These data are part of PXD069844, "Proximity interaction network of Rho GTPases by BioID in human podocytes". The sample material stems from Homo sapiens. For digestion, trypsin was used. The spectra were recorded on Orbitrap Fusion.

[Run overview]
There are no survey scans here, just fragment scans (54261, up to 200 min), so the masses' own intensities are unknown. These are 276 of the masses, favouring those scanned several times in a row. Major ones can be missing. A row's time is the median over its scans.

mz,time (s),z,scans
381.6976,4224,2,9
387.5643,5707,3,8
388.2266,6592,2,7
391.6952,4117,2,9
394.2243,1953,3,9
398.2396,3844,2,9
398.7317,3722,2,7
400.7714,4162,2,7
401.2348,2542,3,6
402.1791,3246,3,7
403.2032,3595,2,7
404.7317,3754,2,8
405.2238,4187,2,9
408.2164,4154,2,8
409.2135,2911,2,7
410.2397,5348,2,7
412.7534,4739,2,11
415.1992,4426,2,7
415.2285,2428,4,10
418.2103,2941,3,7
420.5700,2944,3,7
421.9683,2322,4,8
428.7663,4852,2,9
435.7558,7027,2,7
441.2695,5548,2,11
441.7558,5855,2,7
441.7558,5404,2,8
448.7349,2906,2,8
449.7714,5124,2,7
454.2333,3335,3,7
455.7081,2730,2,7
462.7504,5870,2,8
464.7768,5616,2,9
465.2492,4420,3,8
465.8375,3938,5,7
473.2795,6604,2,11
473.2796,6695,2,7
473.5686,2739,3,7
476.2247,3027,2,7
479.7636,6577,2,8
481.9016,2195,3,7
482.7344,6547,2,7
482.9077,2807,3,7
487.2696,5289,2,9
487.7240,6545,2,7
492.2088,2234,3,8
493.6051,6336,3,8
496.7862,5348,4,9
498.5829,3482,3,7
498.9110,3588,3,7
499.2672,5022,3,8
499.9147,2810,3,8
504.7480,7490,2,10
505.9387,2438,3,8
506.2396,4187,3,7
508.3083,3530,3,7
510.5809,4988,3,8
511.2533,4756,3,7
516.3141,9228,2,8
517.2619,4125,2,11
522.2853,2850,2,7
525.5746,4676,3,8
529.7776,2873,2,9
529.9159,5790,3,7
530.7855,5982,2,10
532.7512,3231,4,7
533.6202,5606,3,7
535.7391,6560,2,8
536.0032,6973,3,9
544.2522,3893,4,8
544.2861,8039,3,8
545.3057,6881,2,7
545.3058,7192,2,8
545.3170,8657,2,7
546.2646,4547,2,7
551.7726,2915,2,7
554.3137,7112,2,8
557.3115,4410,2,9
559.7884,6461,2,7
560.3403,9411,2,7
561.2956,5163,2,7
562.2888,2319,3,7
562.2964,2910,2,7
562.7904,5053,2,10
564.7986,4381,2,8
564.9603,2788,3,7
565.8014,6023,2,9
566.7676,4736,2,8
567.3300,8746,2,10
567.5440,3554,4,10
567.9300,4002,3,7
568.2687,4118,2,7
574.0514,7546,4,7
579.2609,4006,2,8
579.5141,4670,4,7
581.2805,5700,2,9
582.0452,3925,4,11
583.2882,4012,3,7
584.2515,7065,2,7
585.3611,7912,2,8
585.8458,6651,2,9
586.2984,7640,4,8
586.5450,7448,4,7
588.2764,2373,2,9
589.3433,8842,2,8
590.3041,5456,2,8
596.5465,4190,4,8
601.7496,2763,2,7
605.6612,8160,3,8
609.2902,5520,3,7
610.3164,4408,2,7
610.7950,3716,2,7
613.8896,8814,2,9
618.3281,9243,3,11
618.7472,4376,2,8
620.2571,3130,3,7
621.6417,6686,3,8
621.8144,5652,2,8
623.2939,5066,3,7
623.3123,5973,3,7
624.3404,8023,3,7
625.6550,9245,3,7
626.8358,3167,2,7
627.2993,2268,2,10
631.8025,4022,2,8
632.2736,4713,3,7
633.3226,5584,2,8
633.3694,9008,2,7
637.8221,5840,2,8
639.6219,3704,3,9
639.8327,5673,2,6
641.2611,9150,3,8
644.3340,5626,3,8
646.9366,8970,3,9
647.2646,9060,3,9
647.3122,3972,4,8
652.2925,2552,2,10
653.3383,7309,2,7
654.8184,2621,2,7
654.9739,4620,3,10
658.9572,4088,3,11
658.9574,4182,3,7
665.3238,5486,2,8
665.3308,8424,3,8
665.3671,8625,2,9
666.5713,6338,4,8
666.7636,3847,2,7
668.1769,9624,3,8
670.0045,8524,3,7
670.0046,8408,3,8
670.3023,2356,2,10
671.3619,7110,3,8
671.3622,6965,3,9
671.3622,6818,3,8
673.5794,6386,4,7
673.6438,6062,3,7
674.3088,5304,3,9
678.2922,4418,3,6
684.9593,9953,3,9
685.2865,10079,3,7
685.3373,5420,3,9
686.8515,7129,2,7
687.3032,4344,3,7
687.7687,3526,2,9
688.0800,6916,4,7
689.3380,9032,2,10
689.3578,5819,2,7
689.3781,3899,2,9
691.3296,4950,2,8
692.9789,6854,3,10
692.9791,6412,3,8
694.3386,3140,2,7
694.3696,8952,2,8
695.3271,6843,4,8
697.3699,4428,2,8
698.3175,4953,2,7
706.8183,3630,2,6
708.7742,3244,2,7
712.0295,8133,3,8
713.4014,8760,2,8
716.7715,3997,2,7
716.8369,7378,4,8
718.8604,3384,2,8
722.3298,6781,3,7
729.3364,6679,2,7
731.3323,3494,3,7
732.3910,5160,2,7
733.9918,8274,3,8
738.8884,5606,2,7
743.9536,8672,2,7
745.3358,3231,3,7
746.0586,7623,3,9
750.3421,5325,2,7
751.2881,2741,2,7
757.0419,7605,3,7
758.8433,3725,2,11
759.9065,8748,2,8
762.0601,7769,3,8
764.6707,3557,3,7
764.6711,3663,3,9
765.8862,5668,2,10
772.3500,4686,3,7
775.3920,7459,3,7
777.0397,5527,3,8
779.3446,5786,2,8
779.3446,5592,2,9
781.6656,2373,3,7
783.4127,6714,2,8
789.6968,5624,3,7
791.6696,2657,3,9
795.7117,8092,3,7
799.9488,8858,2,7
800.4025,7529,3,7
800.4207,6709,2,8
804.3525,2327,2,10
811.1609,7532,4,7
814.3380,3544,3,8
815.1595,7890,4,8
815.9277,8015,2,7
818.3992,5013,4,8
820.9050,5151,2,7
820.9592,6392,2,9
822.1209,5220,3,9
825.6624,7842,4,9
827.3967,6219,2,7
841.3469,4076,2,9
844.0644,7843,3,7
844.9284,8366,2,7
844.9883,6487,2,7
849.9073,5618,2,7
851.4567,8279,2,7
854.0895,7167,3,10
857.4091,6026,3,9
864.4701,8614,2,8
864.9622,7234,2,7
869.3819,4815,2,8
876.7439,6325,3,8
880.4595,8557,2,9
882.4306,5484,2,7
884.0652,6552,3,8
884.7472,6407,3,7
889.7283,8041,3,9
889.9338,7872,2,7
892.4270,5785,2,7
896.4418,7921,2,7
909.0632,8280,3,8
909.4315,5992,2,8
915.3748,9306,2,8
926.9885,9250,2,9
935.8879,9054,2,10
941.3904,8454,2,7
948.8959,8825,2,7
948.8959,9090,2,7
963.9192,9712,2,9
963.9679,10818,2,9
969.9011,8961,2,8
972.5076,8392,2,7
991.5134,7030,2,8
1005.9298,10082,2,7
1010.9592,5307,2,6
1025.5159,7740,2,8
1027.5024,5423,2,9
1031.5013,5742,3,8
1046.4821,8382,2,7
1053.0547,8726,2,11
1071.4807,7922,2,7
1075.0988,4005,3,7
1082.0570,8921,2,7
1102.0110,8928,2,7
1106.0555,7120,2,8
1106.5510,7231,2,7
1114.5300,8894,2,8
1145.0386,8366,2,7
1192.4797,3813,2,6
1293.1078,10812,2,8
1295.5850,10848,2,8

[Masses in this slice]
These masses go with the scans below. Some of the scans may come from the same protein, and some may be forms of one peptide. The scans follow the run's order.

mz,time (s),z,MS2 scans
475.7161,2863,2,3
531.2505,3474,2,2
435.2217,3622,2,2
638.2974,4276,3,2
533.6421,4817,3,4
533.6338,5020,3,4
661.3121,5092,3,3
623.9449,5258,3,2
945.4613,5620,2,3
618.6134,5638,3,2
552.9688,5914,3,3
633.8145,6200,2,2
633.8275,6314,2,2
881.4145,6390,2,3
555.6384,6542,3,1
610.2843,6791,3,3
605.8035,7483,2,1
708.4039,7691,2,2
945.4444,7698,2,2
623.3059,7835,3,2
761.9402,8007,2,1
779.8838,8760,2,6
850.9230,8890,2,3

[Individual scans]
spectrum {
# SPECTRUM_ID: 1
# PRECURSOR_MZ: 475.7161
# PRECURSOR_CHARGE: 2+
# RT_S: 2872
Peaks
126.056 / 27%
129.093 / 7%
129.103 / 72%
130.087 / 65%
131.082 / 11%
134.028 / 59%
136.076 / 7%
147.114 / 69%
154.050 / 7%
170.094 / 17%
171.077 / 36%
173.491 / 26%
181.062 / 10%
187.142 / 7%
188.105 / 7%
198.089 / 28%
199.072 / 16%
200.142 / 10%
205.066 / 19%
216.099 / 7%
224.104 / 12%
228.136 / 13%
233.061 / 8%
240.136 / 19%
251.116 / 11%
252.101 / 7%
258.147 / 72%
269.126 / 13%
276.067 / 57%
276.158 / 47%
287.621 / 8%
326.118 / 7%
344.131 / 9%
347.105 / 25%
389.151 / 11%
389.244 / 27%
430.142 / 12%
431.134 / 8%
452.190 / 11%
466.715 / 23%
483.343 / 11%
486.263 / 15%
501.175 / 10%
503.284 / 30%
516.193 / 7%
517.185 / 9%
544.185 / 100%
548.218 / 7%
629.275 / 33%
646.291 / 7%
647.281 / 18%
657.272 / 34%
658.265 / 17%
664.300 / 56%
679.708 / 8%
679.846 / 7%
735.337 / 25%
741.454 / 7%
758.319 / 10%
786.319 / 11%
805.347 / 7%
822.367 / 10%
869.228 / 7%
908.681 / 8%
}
Likeliest peptide: QSAC[Carboxymethyl]NLEK (confidence 0.99)
Peak identities:
147.114: y1
276.158: y2
389.244: y3
503.284: y4
664.300: y5
735.337: y6
822.367: y7
216.099: b2
129.103: y1-H2O
130.087: y1-NH3
258.147: y2-H2O
486.263: y4-NH3
646.291: y5-H2O
647.281: y5-NH3
805.347: y7-NH3
198.089: b2-H2O
199.072: b2-NH3
269.126: b3-H2O
430.142: b4-H2O
544.185: b5-H2O
657.272: b6-H2O
786.319: b7-H2O
188.105: a2
466.715: precursor-H2O^2+
200.142: internal NL-CO
205.066: internal AC[Carboxymethyl]-CO
228.136: internal NL
233.061: internal AC[Carboxymethyl]
276.067: internal C[Carboxymethyl]N
347.105: internal AC[Carboxymethyl]N
389.151: internal C[Carboxymethyl]NL

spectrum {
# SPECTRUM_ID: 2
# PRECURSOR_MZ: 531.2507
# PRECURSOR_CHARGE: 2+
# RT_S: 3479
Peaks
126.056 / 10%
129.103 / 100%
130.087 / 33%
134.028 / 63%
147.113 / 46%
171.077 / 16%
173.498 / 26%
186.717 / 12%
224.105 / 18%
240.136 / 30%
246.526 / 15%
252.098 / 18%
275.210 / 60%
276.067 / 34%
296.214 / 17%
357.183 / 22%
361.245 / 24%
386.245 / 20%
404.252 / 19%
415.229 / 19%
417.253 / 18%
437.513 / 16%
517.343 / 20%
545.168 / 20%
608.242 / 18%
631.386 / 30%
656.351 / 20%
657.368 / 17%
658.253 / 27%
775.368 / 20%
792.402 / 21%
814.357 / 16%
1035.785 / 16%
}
Likeliest peptide: [Gln->pyro-Glu]-QSAC[Carboxymethyl]NLEKK (confidence 0.99)
Peak identities:
147.113: y1
275.210: y2
404.252: y3
517.343: y4
631.386: y5
792.402: y6
545.168: b5
658.253: b6
129.103: y1-H2O
130.087: y1-NH3
386.245: y3-H2O
775.368: y6-NH3
252.098: b3-H2O
171.077: a2
276.067: internal C[Carboxymethyl]N

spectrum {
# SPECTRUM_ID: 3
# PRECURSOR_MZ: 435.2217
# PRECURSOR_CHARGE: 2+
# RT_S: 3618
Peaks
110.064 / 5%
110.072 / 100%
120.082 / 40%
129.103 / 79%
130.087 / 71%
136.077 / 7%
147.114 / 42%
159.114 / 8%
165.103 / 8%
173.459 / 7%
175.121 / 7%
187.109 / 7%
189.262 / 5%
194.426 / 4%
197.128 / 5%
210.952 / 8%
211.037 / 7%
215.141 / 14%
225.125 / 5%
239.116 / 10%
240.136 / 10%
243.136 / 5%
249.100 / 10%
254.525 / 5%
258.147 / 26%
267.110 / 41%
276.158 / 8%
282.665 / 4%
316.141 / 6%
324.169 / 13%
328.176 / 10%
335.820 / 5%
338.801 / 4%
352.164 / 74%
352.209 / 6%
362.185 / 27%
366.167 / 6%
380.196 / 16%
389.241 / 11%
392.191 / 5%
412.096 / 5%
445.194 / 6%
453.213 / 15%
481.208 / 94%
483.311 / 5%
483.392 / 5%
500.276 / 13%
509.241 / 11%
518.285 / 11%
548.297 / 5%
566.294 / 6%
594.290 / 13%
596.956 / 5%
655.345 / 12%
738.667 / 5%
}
Likeliest peptide: [Formyl]-SVHELEK (confidence 0.80) or S[Formyl]VHELEK (confidence 0.10)
The peaks do not settle the modification site.
Peak identities for the first candidate:
147.114: y1
276.158: y2
389.241: y3
518.285: y4
655.345: y5
328.176: y5^2+
352.164: b3
481.208: b4
594.290: b5
129.103: y1-H2O
130.087: y1-NH3
258.147: y2-H2O
500.276: y4-H2O
187.109: a2
324.169: a3
453.213: a4
566.294: a5
215.141: internal EL-CO
225.125: internal EL-H2O
239.116: internal HE-CO
243.136: internal EL
249.100: internal HE-H2O
267.110: internal HE
362.185: internal HEL-H2O
380.196: internal HEL
509.241: internal HELE
110.072: immonium H

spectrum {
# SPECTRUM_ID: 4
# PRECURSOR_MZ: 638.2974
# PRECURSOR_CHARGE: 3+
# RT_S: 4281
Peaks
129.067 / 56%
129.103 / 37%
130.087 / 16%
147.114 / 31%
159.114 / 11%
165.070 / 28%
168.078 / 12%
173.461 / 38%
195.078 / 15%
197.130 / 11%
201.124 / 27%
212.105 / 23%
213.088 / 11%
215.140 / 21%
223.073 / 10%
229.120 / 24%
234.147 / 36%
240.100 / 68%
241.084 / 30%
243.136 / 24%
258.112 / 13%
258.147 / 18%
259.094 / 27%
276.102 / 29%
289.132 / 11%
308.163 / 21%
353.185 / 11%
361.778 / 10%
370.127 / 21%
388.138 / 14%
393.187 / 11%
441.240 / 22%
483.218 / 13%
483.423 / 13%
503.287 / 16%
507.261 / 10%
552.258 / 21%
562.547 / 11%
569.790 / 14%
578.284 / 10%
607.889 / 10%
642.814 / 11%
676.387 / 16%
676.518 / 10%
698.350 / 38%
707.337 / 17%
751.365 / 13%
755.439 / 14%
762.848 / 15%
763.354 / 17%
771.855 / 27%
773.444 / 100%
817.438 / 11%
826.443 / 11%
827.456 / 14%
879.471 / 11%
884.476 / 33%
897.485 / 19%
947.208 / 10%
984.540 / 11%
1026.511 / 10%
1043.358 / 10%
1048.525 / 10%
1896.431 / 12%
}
Likeliest peptide: unassigned

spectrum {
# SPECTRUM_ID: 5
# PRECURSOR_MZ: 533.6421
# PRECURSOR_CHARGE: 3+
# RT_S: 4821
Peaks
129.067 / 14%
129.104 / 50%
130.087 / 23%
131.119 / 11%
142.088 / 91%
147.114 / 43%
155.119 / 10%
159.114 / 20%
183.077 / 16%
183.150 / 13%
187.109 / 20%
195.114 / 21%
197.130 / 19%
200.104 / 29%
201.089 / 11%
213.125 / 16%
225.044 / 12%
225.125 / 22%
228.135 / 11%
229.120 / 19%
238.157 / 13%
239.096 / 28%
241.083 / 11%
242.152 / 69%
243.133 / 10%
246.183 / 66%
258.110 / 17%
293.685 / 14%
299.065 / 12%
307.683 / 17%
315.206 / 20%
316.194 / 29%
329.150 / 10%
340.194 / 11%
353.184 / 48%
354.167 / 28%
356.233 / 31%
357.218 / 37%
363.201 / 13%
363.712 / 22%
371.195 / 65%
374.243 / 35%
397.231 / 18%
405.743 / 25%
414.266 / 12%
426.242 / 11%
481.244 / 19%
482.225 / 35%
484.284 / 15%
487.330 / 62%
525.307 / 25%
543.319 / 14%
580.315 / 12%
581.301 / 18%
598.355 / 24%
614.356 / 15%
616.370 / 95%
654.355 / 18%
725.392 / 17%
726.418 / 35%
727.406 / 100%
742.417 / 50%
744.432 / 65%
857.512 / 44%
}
Likeliest peptide: K[Carboxymethyl]KVEAQLQELQVK (confidence 0.65) or KK[Carboxymethyl]VEAQLQELQVK (confidence 0.10)
The peaks do not settle the modification site.
Peak identities for the first candidate:
147.114: y1
246.183: y2
374.243: y3
487.330: y4
616.370: y5
744.432: y6
857.512: y7
315.206: b2
543.319: b4
614.356: b5
307.683: b5^2+
742.417: b6
129.104: y1-H2O
130.087: y1-NH3
356.233: y3-H2O
357.218: y3-NH3
598.355: y5-H2O
726.418: y6-H2O
727.406: y6-NH3
363.712: y6-H2O^2+
484.284: y8-H2O^2+
525.307: b4-H2O
725.392: b6-NH3
363.201: b6-NH3^2+
159.114: a1
183.077: internal EA-H2O
200.104: internal AQ
201.089: internal EA
228.135: internal QV
229.120: internal VE
242.152: internal QL
258.110: internal QE
329.150: internal EAQ
353.184: internal LQE-H2O
371.195: internal LQE

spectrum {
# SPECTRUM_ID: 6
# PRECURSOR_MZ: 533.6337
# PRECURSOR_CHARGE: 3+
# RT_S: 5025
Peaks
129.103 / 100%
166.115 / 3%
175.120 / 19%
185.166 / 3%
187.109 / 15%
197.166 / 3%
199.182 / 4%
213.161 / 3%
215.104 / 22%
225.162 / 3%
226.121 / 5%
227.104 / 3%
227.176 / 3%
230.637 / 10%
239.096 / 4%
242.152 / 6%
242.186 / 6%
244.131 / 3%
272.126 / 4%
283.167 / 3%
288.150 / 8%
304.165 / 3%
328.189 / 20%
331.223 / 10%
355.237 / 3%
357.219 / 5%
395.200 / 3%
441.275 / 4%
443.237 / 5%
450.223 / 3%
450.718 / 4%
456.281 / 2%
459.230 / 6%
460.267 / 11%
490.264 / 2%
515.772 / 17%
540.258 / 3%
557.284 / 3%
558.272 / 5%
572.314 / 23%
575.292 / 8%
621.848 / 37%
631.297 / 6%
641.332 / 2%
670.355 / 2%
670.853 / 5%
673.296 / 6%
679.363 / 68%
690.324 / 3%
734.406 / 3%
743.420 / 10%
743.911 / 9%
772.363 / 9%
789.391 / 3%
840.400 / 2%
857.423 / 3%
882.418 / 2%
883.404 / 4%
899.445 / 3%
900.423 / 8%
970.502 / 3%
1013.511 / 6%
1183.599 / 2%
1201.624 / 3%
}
Likeliest peptide: LKDVLLQVDDERR (confidence 0.99)
Peak identities:
175.120: y1
331.223: y2
166.115: y2^2+
460.267: y3
230.637: y3^2+
575.292: y4
288.150: y4^2+
690.324: y5
789.391: y6
395.200: y6^2+
459.230: y7^2+
515.772: y8^2+
572.314: y9^2+
621.848: y10^2+
679.363: y11^2+
242.186: b2
357.219: b3
456.281: b4
443.237: y3-NH3
557.284: y4-H2O
558.272: y4-NH3
673.296: y5-NH3
772.363: y6-NH3
899.445: y7-H2O
900.423: y7-NH3
450.223: y7-H2O^2+
450.718: y7-NH3^2+
1013.511: y8-NH3
670.355: y11-H2O^2+
670.853: y11-NH3^2+
734.406: y12-H2O^2+
225.162: b2-NH3
185.166: internal VL-CO
187.109: internal DV-CO
199.182: internal LL-CO
213.161: internal VL
215.104: internal DV
227.176: internal LL
242.152: internal LQ
244.131: internal KD
328.189: internal DVL
355.237: internal LLQ
441.275: internal DVLL

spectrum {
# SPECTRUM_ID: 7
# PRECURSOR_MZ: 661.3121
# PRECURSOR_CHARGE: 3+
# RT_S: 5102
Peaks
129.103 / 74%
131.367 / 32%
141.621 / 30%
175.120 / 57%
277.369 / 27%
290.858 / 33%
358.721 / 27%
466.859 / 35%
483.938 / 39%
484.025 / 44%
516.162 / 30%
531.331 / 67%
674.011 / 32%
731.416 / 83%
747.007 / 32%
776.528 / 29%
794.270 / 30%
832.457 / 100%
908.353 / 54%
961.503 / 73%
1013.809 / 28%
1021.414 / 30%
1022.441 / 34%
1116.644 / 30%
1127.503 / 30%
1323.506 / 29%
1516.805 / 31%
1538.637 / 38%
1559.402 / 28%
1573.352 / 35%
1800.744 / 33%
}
Likeliest peptide: KMEDSVGC[Carboxymethyl]LETAEEVKR (confidence 0.90)
Peak identities:
175.120: y1
531.331: y4
731.416: y6
832.457: y7
961.503: y8
908.353: b8

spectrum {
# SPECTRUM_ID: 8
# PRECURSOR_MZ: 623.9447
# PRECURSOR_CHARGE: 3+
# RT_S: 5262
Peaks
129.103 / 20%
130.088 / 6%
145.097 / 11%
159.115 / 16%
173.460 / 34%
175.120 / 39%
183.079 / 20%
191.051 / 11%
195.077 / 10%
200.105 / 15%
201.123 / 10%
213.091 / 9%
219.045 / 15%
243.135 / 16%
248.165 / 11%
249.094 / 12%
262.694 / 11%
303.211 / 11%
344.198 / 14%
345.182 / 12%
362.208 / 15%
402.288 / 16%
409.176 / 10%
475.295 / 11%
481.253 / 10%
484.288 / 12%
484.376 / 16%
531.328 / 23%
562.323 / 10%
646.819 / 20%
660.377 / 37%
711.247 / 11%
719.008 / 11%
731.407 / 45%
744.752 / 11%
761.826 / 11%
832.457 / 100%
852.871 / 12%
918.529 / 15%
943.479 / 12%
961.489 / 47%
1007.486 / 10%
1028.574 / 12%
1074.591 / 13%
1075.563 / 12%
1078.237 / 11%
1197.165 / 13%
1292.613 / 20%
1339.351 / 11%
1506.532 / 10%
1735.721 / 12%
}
Against scan 7, the neutral mass is about 112.10 Da lighter. Shared peaks include that scan's y1, y4, y6, y7 and y8.
Likeliest peptide: M[Oxidation]EDSVGC[Carboxymethyl]LETAEEVKR (confidence 0.99)
Peak identities:
175.120: y1
303.211: y2
402.288: y3
531.328: y4
660.377: y5
731.407: y6
832.457: y7
961.489: y8
481.253: y8^2+
1074.591: y9
1292.613: y11
646.819: y11^2+
943.479: y8-H2O
249.094: a2
191.051: internal GC[Carboxymethyl]-CO
219.045: internal GC[Carboxymethyl]
243.135: internal LE

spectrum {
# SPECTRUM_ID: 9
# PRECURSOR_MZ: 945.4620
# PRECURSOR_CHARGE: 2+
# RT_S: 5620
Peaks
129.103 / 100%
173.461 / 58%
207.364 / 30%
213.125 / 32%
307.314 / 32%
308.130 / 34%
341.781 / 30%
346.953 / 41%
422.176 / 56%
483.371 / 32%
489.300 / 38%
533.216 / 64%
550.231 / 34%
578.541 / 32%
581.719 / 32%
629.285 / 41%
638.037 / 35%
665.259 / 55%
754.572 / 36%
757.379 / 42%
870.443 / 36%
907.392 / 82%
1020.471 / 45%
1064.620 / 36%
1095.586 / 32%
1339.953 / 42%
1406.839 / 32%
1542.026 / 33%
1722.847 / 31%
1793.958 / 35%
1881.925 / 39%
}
Likeliest peptide: KLEEEQIILEDQNC[Carboxymethyl]K (confidence 0.99)
Peak identities:
308.130: y2
422.176: y3
550.231: y4
665.259: y5
907.392: y7
1020.471: y8
757.379: b6
129.103: y1-H2O

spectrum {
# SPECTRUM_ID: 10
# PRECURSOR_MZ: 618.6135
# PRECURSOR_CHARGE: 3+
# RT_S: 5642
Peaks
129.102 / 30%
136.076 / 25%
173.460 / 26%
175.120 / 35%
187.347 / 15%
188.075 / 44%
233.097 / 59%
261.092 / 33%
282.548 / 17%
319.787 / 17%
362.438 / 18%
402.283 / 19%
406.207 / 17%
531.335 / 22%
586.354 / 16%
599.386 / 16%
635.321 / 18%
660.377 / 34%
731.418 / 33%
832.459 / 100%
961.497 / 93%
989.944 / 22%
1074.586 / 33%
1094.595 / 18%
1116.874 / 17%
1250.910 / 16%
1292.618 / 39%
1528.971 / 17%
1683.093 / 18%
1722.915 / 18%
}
Relative to scan 8, the neutral mass is about 15.99 Da lighter. The peaks in common include scan 8's y3, y4, y5, y6, y7, y8, y9 and y11.
Likeliest peptide: MEDSVGC[Carboxymethyl]LETAEEVKR (confidence 0.99)
Peak identities:
175.120: y1
402.283: y3
531.335: y4
660.377: y5
731.418: y6
832.459: y7
961.497: y8
1074.586: y9
1292.618: y11
261.092: b2
233.097: a2

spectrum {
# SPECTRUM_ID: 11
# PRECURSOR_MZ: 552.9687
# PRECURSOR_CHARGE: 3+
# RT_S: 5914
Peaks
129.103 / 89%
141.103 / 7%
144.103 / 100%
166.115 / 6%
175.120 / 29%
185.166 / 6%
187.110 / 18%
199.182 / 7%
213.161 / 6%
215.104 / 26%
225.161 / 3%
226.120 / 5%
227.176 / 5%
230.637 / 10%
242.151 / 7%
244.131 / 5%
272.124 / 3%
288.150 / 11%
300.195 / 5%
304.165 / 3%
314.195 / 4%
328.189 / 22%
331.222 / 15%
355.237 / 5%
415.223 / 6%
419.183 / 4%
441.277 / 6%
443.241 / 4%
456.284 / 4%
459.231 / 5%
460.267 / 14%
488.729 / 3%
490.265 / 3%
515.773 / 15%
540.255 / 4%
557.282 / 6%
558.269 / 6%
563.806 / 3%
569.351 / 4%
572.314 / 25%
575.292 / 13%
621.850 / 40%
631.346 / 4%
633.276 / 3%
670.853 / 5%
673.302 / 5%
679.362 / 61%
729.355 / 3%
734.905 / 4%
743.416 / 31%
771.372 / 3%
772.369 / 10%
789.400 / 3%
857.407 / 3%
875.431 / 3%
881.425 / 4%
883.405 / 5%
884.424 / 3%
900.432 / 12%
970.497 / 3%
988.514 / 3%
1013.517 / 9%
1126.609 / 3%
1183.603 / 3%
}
Relative to scan 6, the neutral mass is about 58.01 Da heavier. The peaks in common include that scan's y4, y4^2+, y6, y7^2+, y8^2+, y9^2+, y10^2+ and y11^2+. Moved by the same mass: that scan's b2 to 300.195, b3 to 415.223.
Likeliest peptide: LK[Carboxymethyl]DVLLQVDDERR (confidence 0.60)
Peak identities:
175.120: y1
331.222: y2
166.115: y2^2+
460.267: y3
230.637: y3^2+
575.292: y4
288.150: y4^2+
789.400: y6
459.231: y7^2+
515.773: y8^2+
572.314: y9^2+
621.850: y10^2+
679.362: y11^2+
300.195: b2
415.223: b3
314.195: b5^2+
443.241: y3-NH3
557.282: y4-H2O
558.269: y4-NH3
673.302: y5-NH3
771.372: y6-H2O
772.369: y6-NH3
900.432: y7-NH3
1013.517: y8-NH3
1126.609: y9-NH3
563.806: y9-NH3^2+
670.853: y11-NH3^2+
185.166: internal VL-CO
187.110: internal DV-CO
199.182: internal LL-CO
213.161: internal VL
215.104: internal DV
227.176: internal LL
242.151: internal LQ
328.189: internal DVL
355.237: internal LLQ
441.277: internal DVLL

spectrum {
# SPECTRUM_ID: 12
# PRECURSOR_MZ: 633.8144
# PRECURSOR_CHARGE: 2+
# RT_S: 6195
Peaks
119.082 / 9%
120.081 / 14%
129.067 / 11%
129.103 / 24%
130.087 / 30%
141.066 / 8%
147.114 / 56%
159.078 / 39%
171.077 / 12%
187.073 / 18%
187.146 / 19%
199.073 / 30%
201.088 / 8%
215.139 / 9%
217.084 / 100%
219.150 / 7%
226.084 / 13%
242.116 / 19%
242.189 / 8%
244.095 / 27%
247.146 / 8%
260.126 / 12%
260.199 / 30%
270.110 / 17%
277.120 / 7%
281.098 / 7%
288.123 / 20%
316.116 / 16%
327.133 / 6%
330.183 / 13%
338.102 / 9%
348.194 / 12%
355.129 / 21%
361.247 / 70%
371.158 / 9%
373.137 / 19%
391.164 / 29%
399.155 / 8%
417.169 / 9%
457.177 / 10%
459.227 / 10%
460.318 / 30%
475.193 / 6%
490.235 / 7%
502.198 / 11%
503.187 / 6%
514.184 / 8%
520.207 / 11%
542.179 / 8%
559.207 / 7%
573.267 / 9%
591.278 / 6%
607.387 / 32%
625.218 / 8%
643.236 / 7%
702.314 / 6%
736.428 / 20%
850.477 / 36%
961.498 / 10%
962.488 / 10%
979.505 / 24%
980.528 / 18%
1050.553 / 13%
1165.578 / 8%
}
Likeliest peptide: TGETNDFELLK (confidence 0.85)
Peak identities:
147.114: y1
260.199: y2
979.505: y8
1165.578: y10
159.078: b2
288.123: b3
129.103: y1-H2O
130.087: y1-NH3
242.189: y2-H2O
961.498: y8-H2O
962.488: y8-NH3
141.066: b2-H2O
270.110: b3-H2O
371.158: b4-H2O
260.126: a3
120.081: immonium F

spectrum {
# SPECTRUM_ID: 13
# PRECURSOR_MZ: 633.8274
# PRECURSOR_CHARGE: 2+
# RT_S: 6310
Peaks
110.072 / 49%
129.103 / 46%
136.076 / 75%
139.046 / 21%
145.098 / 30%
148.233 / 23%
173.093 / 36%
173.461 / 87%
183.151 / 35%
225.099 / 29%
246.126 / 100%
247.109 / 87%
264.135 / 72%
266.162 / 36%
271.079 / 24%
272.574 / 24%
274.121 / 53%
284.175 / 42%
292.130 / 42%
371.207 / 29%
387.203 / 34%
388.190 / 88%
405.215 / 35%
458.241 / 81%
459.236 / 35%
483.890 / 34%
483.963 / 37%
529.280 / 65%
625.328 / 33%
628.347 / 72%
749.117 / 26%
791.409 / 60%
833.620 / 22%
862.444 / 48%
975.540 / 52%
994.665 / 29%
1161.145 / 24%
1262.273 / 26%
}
Likeliest peptide: QYLAYVASSHK (confidence 0.99)
Peak identities:
284.175: y2
371.207: y3
458.241: y4
529.280: y5
628.347: y6
791.409: y7
862.444: y8
975.540: y9
292.130: b2
405.215: b3
129.103: y1-H2O
266.162: y2-H2O
274.121: b2-H2O
387.203: b3-H2O
388.190: b3-NH3
459.236: b4-NH3
264.135: a2
625.328: precursor-NH3^2+
225.099: internal SH
110.072: immonium H
136.076: immonium Y

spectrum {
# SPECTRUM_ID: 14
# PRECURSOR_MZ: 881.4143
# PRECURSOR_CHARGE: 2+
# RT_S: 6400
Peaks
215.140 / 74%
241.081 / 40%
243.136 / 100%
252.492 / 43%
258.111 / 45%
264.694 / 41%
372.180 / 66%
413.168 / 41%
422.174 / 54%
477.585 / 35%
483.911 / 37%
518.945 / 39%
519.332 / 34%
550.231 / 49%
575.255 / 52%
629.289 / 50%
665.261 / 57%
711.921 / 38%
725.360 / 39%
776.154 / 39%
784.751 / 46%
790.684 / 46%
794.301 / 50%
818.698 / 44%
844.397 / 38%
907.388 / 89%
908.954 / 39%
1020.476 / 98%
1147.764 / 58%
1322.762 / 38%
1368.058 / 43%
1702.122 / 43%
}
Relative to scan 9, the neutral mass is about 128.10 Da lighter. Recurring here: scan 9's y3, y4, y5, y7 and y8. Shifted by that mass: scan 9's b6 to 629.289 (b5 here).
Likeliest peptide: LEEEQIILEDQNC[Carboxymethyl]K (confidence 0.99)
Peak identities:
422.174: y3
550.231: y4
665.261: y5
794.301: y6
907.388: y7
1020.476: y8
243.136: b2
372.180: b3
629.289: b5
215.140: a2
258.111: internal EQ

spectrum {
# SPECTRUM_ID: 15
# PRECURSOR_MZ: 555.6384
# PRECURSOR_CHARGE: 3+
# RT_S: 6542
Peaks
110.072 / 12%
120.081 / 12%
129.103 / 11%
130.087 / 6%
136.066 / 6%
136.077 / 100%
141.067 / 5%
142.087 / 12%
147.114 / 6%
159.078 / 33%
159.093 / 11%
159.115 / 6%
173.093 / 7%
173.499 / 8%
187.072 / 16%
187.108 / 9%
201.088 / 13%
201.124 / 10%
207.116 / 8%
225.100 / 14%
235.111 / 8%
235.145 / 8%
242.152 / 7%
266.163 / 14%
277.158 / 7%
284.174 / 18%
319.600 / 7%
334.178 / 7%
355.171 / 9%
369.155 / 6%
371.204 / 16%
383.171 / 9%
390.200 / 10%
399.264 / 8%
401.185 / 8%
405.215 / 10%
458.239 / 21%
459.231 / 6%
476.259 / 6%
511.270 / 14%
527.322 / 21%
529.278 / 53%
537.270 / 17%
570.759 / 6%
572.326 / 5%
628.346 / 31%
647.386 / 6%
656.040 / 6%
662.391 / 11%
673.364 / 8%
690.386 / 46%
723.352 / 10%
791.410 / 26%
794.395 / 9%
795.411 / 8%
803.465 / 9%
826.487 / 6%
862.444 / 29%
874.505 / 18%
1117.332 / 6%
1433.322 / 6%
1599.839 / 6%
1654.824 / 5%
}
Against scan 13, this peptide measures about 398.25 Da heavier. Shared peaks include scan 13's y2, y3, y4, y5, y6, y7 and y8. Moved by the same mass: scan 13's b2 to 690.386 (b5 here), b3 to 803.465 (b6 here).
Likeliest peptide: K[Carboxymethyl]VIQYLAYVASSHK (confidence 0.75)
Peak identities:
147.114: y1
284.174: y2
371.204: y3
458.239: y4
529.278: y5
628.346: y6
791.410: y7
862.444: y8
399.264: b3
527.322: b4
690.386: b5
803.465: b6
874.505: b7
129.103: y1-H2O
130.087: y1-NH3
266.163: y2-H2O
511.270: y5-H2O
673.364: b5-NH3
159.115: a1
662.391: a5
141.067: internal AS-H2O
159.078: internal AS
207.116: internal AY-CO
225.100: internal SH
235.111: internal AY
242.152: internal IQ
277.158: internal YL
334.178: internal AYV
383.171: internal ASSH
405.215: internal IQY
110.072: immonium H
136.077: immonium Y

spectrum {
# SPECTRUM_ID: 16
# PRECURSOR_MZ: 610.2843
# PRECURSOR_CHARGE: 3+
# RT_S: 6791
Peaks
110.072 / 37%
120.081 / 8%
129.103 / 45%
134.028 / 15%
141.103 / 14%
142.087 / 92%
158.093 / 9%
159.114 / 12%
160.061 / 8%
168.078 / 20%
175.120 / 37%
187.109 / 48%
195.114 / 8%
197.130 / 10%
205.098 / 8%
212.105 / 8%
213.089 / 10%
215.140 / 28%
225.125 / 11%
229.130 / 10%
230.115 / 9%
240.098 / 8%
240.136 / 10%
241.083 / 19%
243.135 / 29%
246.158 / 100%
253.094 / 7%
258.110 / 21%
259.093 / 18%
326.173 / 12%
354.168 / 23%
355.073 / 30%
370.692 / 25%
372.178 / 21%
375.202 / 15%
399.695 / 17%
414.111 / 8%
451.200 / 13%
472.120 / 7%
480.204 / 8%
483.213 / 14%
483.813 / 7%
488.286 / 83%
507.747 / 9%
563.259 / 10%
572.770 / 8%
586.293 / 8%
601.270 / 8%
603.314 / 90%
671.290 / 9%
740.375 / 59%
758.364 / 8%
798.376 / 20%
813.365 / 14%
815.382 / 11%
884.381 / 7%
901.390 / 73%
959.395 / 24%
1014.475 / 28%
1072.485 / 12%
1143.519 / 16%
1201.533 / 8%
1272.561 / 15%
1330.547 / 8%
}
Likeliest peptide: K[Carboxymethyl]QELEEIC[Carboxymethyl]HDLEAR (confidence 0.40)
Peak identities:
175.120: y1
246.158: y2
375.202: y3
488.286: y4
603.314: y5
740.375: y6
370.692: y6^2+
901.390: y7
451.200: y7^2+
1014.475: y8
507.747: y8^2+
1143.519: y9
1272.561: y10
815.382: b6
671.290: b10^2+
158.093: y1-NH3
229.130: y2-NH3
586.293: y5-NH3
563.259: y9-H2O^2+
813.365: y13-NH3^2+
159.114: a1
215.140: internal EL-CO
225.125: internal EL-H2O
230.115: internal QE-CO
240.098: internal QE-H2O
241.083: internal EE-H2O
243.135: internal EL
253.094: internal HD
258.110: internal QE
259.093: internal EE
354.168: internal ELE-H2O
372.178: internal ELE
414.111: internal C[Carboxymethyl]HD
110.072: immonium H

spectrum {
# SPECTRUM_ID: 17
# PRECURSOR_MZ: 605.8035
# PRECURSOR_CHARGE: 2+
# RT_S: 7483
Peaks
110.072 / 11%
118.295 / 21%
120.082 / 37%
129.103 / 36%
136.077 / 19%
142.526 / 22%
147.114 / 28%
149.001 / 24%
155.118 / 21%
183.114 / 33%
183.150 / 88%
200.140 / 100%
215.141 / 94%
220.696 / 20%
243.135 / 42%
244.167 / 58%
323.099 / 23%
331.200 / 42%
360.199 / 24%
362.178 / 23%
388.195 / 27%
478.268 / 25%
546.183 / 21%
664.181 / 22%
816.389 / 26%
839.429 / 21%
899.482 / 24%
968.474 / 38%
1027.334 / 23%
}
Likeliest peptide: LEEFDVFSPK (confidence 0.99)
Peak identities:
147.114: y1
244.167: y2
331.200: y3
478.268: y4
839.429: y7
968.474: y8
243.135: b2
129.103: y1-H2O
215.141: a2
120.082: immonium F

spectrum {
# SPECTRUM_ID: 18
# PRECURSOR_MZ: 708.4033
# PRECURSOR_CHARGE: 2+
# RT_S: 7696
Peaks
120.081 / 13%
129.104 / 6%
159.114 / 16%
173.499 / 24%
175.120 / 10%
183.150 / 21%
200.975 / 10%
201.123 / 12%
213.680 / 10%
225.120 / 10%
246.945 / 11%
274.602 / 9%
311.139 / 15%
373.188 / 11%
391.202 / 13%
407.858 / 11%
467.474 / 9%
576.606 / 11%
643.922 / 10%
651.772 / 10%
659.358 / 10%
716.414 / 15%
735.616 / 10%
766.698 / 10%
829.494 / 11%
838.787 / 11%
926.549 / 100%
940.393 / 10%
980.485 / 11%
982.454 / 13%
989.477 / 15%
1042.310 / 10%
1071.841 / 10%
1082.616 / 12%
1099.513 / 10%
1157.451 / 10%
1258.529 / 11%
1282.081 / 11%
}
Likeliest peptide: SVFGVPLTVNVQR (confidence 0.99)
Peak identities:
175.120: y1
716.414: y6
829.494: y7
926.549: y8
391.202: b4
373.188: b4-H2O
159.114: a2
120.081: immonium F

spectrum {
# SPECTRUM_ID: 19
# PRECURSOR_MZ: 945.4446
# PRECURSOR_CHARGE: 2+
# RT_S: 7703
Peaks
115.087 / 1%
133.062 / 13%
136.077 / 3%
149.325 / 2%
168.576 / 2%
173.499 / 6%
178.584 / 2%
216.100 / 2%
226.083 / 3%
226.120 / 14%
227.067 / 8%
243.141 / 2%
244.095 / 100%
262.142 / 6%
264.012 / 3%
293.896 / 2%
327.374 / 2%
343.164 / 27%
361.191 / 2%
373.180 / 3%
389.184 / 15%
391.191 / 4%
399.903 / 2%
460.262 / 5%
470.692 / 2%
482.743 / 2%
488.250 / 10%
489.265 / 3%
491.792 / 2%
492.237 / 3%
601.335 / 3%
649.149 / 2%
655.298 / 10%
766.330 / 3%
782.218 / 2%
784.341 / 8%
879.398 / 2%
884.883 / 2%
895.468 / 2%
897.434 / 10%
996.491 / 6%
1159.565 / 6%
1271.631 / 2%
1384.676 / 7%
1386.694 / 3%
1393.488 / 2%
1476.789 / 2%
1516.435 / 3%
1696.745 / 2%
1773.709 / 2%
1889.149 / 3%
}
Likeliest peptide: DQVYPQYVIEYTEDK (confidence 0.99)
Peak identities:
262.142: y2
492.237: y4
655.298: y5
784.341: y6
897.434: y7
996.491: y8
1159.565: y9
1384.676: y11
244.095: b2
343.164: b3
373.180: y3-H2O
766.330: y6-H2O
226.083: b2-H2O
227.067: b2-NH3
216.100: a2
226.120: internal PQ
389.184: internal YPQ
601.335: internal PQYVI
136.077: immonium Y

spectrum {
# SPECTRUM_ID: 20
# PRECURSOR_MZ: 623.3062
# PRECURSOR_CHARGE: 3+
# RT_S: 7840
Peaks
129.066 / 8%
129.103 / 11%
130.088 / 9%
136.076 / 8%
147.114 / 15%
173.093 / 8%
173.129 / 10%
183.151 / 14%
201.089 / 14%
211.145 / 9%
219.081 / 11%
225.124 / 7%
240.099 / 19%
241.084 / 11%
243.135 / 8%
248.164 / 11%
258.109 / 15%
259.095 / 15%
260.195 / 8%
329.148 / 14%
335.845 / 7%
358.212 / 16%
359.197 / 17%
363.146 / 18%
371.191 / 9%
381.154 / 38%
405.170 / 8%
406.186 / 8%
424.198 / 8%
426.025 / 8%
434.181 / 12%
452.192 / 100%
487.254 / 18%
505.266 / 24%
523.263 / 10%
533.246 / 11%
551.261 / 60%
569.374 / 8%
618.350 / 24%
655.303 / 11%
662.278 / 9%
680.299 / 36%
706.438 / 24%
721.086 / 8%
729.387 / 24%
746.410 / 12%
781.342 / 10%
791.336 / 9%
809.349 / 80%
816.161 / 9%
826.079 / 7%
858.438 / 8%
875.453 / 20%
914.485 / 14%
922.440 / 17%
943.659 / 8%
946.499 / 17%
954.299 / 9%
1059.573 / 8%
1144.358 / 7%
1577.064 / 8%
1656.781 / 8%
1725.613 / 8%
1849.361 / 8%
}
Likeliest peptide: [Formyl]-HSQAVEELAEQLEQTK (confidence 0.85)
Peak identities:
147.114: y1
248.164: y2
505.266: y4
618.350: y5
746.410: y6
875.453: y7
946.499: y8
1059.573: y9
381.154: b3
452.192: b4
551.261: b5
680.299: b6
809.349: b7
922.440: b8
129.103: y1-H2O
130.088: y1-NH3
358.212: y3-H2O
359.197: y3-NH3
487.254: y4-H2O
729.387: y6-NH3
363.146: b3-H2O
434.181: b4-H2O
533.246: b5-H2O
791.336: b7-H2O
424.198: a4
523.263: a5
173.093: internal AE-CO
201.089: internal AE
225.124: internal EL-H2O
240.099: internal EQ-H2O
241.084: internal EE-H2O
243.135: internal EL
258.109: internal EQ
259.095: internal EE
329.148: internal AEQ

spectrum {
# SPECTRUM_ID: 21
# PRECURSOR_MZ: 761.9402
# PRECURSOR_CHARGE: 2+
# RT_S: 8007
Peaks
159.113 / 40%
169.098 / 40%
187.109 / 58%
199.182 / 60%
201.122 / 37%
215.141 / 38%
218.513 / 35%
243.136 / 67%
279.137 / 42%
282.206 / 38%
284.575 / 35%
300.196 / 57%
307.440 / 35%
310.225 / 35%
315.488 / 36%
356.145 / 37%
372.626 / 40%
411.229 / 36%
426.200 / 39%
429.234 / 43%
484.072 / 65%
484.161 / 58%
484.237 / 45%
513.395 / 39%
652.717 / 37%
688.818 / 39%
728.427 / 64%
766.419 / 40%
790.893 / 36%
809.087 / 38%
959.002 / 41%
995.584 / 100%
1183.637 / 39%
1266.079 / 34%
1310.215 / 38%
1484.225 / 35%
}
Likeliest peptide: SVIEVPAVPEEILK (confidence 0.90)
Peak identities:
728.427: y6
995.584: y9
187.109: b2
300.196: b3
429.234: b4
169.098: b2-H2O
411.229: b4-H2O
159.113: a2
356.145: internal PEE

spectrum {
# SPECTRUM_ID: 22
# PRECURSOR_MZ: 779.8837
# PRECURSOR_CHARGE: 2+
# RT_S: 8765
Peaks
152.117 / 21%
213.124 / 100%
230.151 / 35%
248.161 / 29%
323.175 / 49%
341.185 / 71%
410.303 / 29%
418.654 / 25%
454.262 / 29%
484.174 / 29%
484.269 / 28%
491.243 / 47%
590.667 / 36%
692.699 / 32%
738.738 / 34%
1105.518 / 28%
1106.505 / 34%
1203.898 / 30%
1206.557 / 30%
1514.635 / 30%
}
Likeliest peptide: [Formyl]-IAQLEEQLDNETK (confidence 0.40)
Peak identities:
248.161: y2
491.243: y4
1105.518: y9
213.124: b2
341.185: b3
454.262: b4
230.151: y2-H2O
323.175: b3-H2O

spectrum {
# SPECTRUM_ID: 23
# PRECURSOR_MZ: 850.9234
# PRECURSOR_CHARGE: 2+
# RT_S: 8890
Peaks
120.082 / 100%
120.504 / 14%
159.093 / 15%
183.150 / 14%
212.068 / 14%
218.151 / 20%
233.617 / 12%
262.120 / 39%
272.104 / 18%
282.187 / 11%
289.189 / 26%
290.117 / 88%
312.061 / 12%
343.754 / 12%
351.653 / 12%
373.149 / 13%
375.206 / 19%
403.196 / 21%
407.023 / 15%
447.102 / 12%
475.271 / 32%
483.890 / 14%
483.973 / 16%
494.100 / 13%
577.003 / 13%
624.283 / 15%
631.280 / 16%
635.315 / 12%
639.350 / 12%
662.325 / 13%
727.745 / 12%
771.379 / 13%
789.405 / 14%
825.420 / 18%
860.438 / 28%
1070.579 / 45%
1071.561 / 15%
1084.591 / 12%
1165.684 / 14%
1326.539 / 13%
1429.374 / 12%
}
Likeliest peptide: [Formyl]-NFINNPLAQADWAAK (confidence 0.85)
Peak identities:
218.151: y2
289.189: y3
475.271: y4
789.405: y7
860.438: y8
1070.579: y10
290.117: b2
403.196: b3
631.280: b5
771.379: y7-H2O
272.104: b2-H2O
262.120: a2
375.206: a3
120.082: immonium F
159.093: immonium W

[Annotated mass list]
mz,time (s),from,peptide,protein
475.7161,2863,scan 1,QSAC[Carboxymethyl]NLEK,MYH9
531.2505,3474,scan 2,[Gln->pyro-Glu]-QSAC[Carboxymethyl]NLEKK,MYH9
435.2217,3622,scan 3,[Formyl]-SVHELEK (site uncertain),MYH9
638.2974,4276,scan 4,unknown,-
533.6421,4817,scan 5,K[Carboxymethyl]KVEAQLQELQVK (uncertain),"MYH9, if the peptide is right"
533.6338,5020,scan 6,LKDVLLQVDDERR,MYH9
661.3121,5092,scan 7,KMEDSVGC[Carboxymethyl]LETAEEVKR,MYH9
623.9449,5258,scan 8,M[Oxidation]EDSVGC[Carboxymethyl]LETAEEVKR,MYH9
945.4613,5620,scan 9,KLEEEQIILEDQNC[Carboxymethyl]K,MYH9
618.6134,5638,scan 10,MEDSVGC[Carboxymethyl]LETAEEVKR,MYH9
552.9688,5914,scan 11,LK[Carboxymethyl]DVLLQVDDERR (uncertain),"MYH9, if the peptide is right"
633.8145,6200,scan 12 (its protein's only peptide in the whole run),TGETNDFELLK,RRN3P2 (rests on one peptide)
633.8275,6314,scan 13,QYLAYVASSHK,MYH9
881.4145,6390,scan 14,LEEEQIILEDQNC[Carboxymethyl]K,MYH9
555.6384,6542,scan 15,K[Carboxymethyl]VIQYLAYVASSHK (uncertain),"MYH9, if the peptide is right"
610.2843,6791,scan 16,K[Carboxymethyl]QELEEIC[Carboxymethyl]HDLEAR (only a guess),"MYH9, if the peptide is right"
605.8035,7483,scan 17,LEEFDVFSPK,DLC1
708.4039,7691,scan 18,SVFGVPLTVNVQR,DLC1
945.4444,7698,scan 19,DQVYPQYVIEYTEDK,ZC3HAV1
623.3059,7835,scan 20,[Formyl]-HSQAVEELAEQLEQTK,MYH9
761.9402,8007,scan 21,SVIEVPAVPEEILK,DLC1
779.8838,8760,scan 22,[Formyl]-IAQLEEQLDNETK (only a guess),"MYH9, if the peptide is right"
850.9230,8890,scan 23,[Formyl]-NFINNPLAQADWAAK,MYH9

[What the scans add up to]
- Scans 1, 2, 3, 6, 7, 8, 9, 10, 13, 14, 20 and 23: 11 peptides of Myosin-9 (MYH9, P35579). These scans cover residues 15-29, 189-199, 975-989, 1194-1209, 1372-1388, 1434-1442, 1519-1525 and 1844-1856 of its 1960 residues. Scans 5, 11, 15, 16 and 22 may belong here too.
- Scans 17, 18 and 21: 3 peptides of Rho GTPase-activating protein 7 (DLC1, Q96QB1). These scans cover residues 550-559, 1074-1086 and 1370-1383 of its 1528 residues.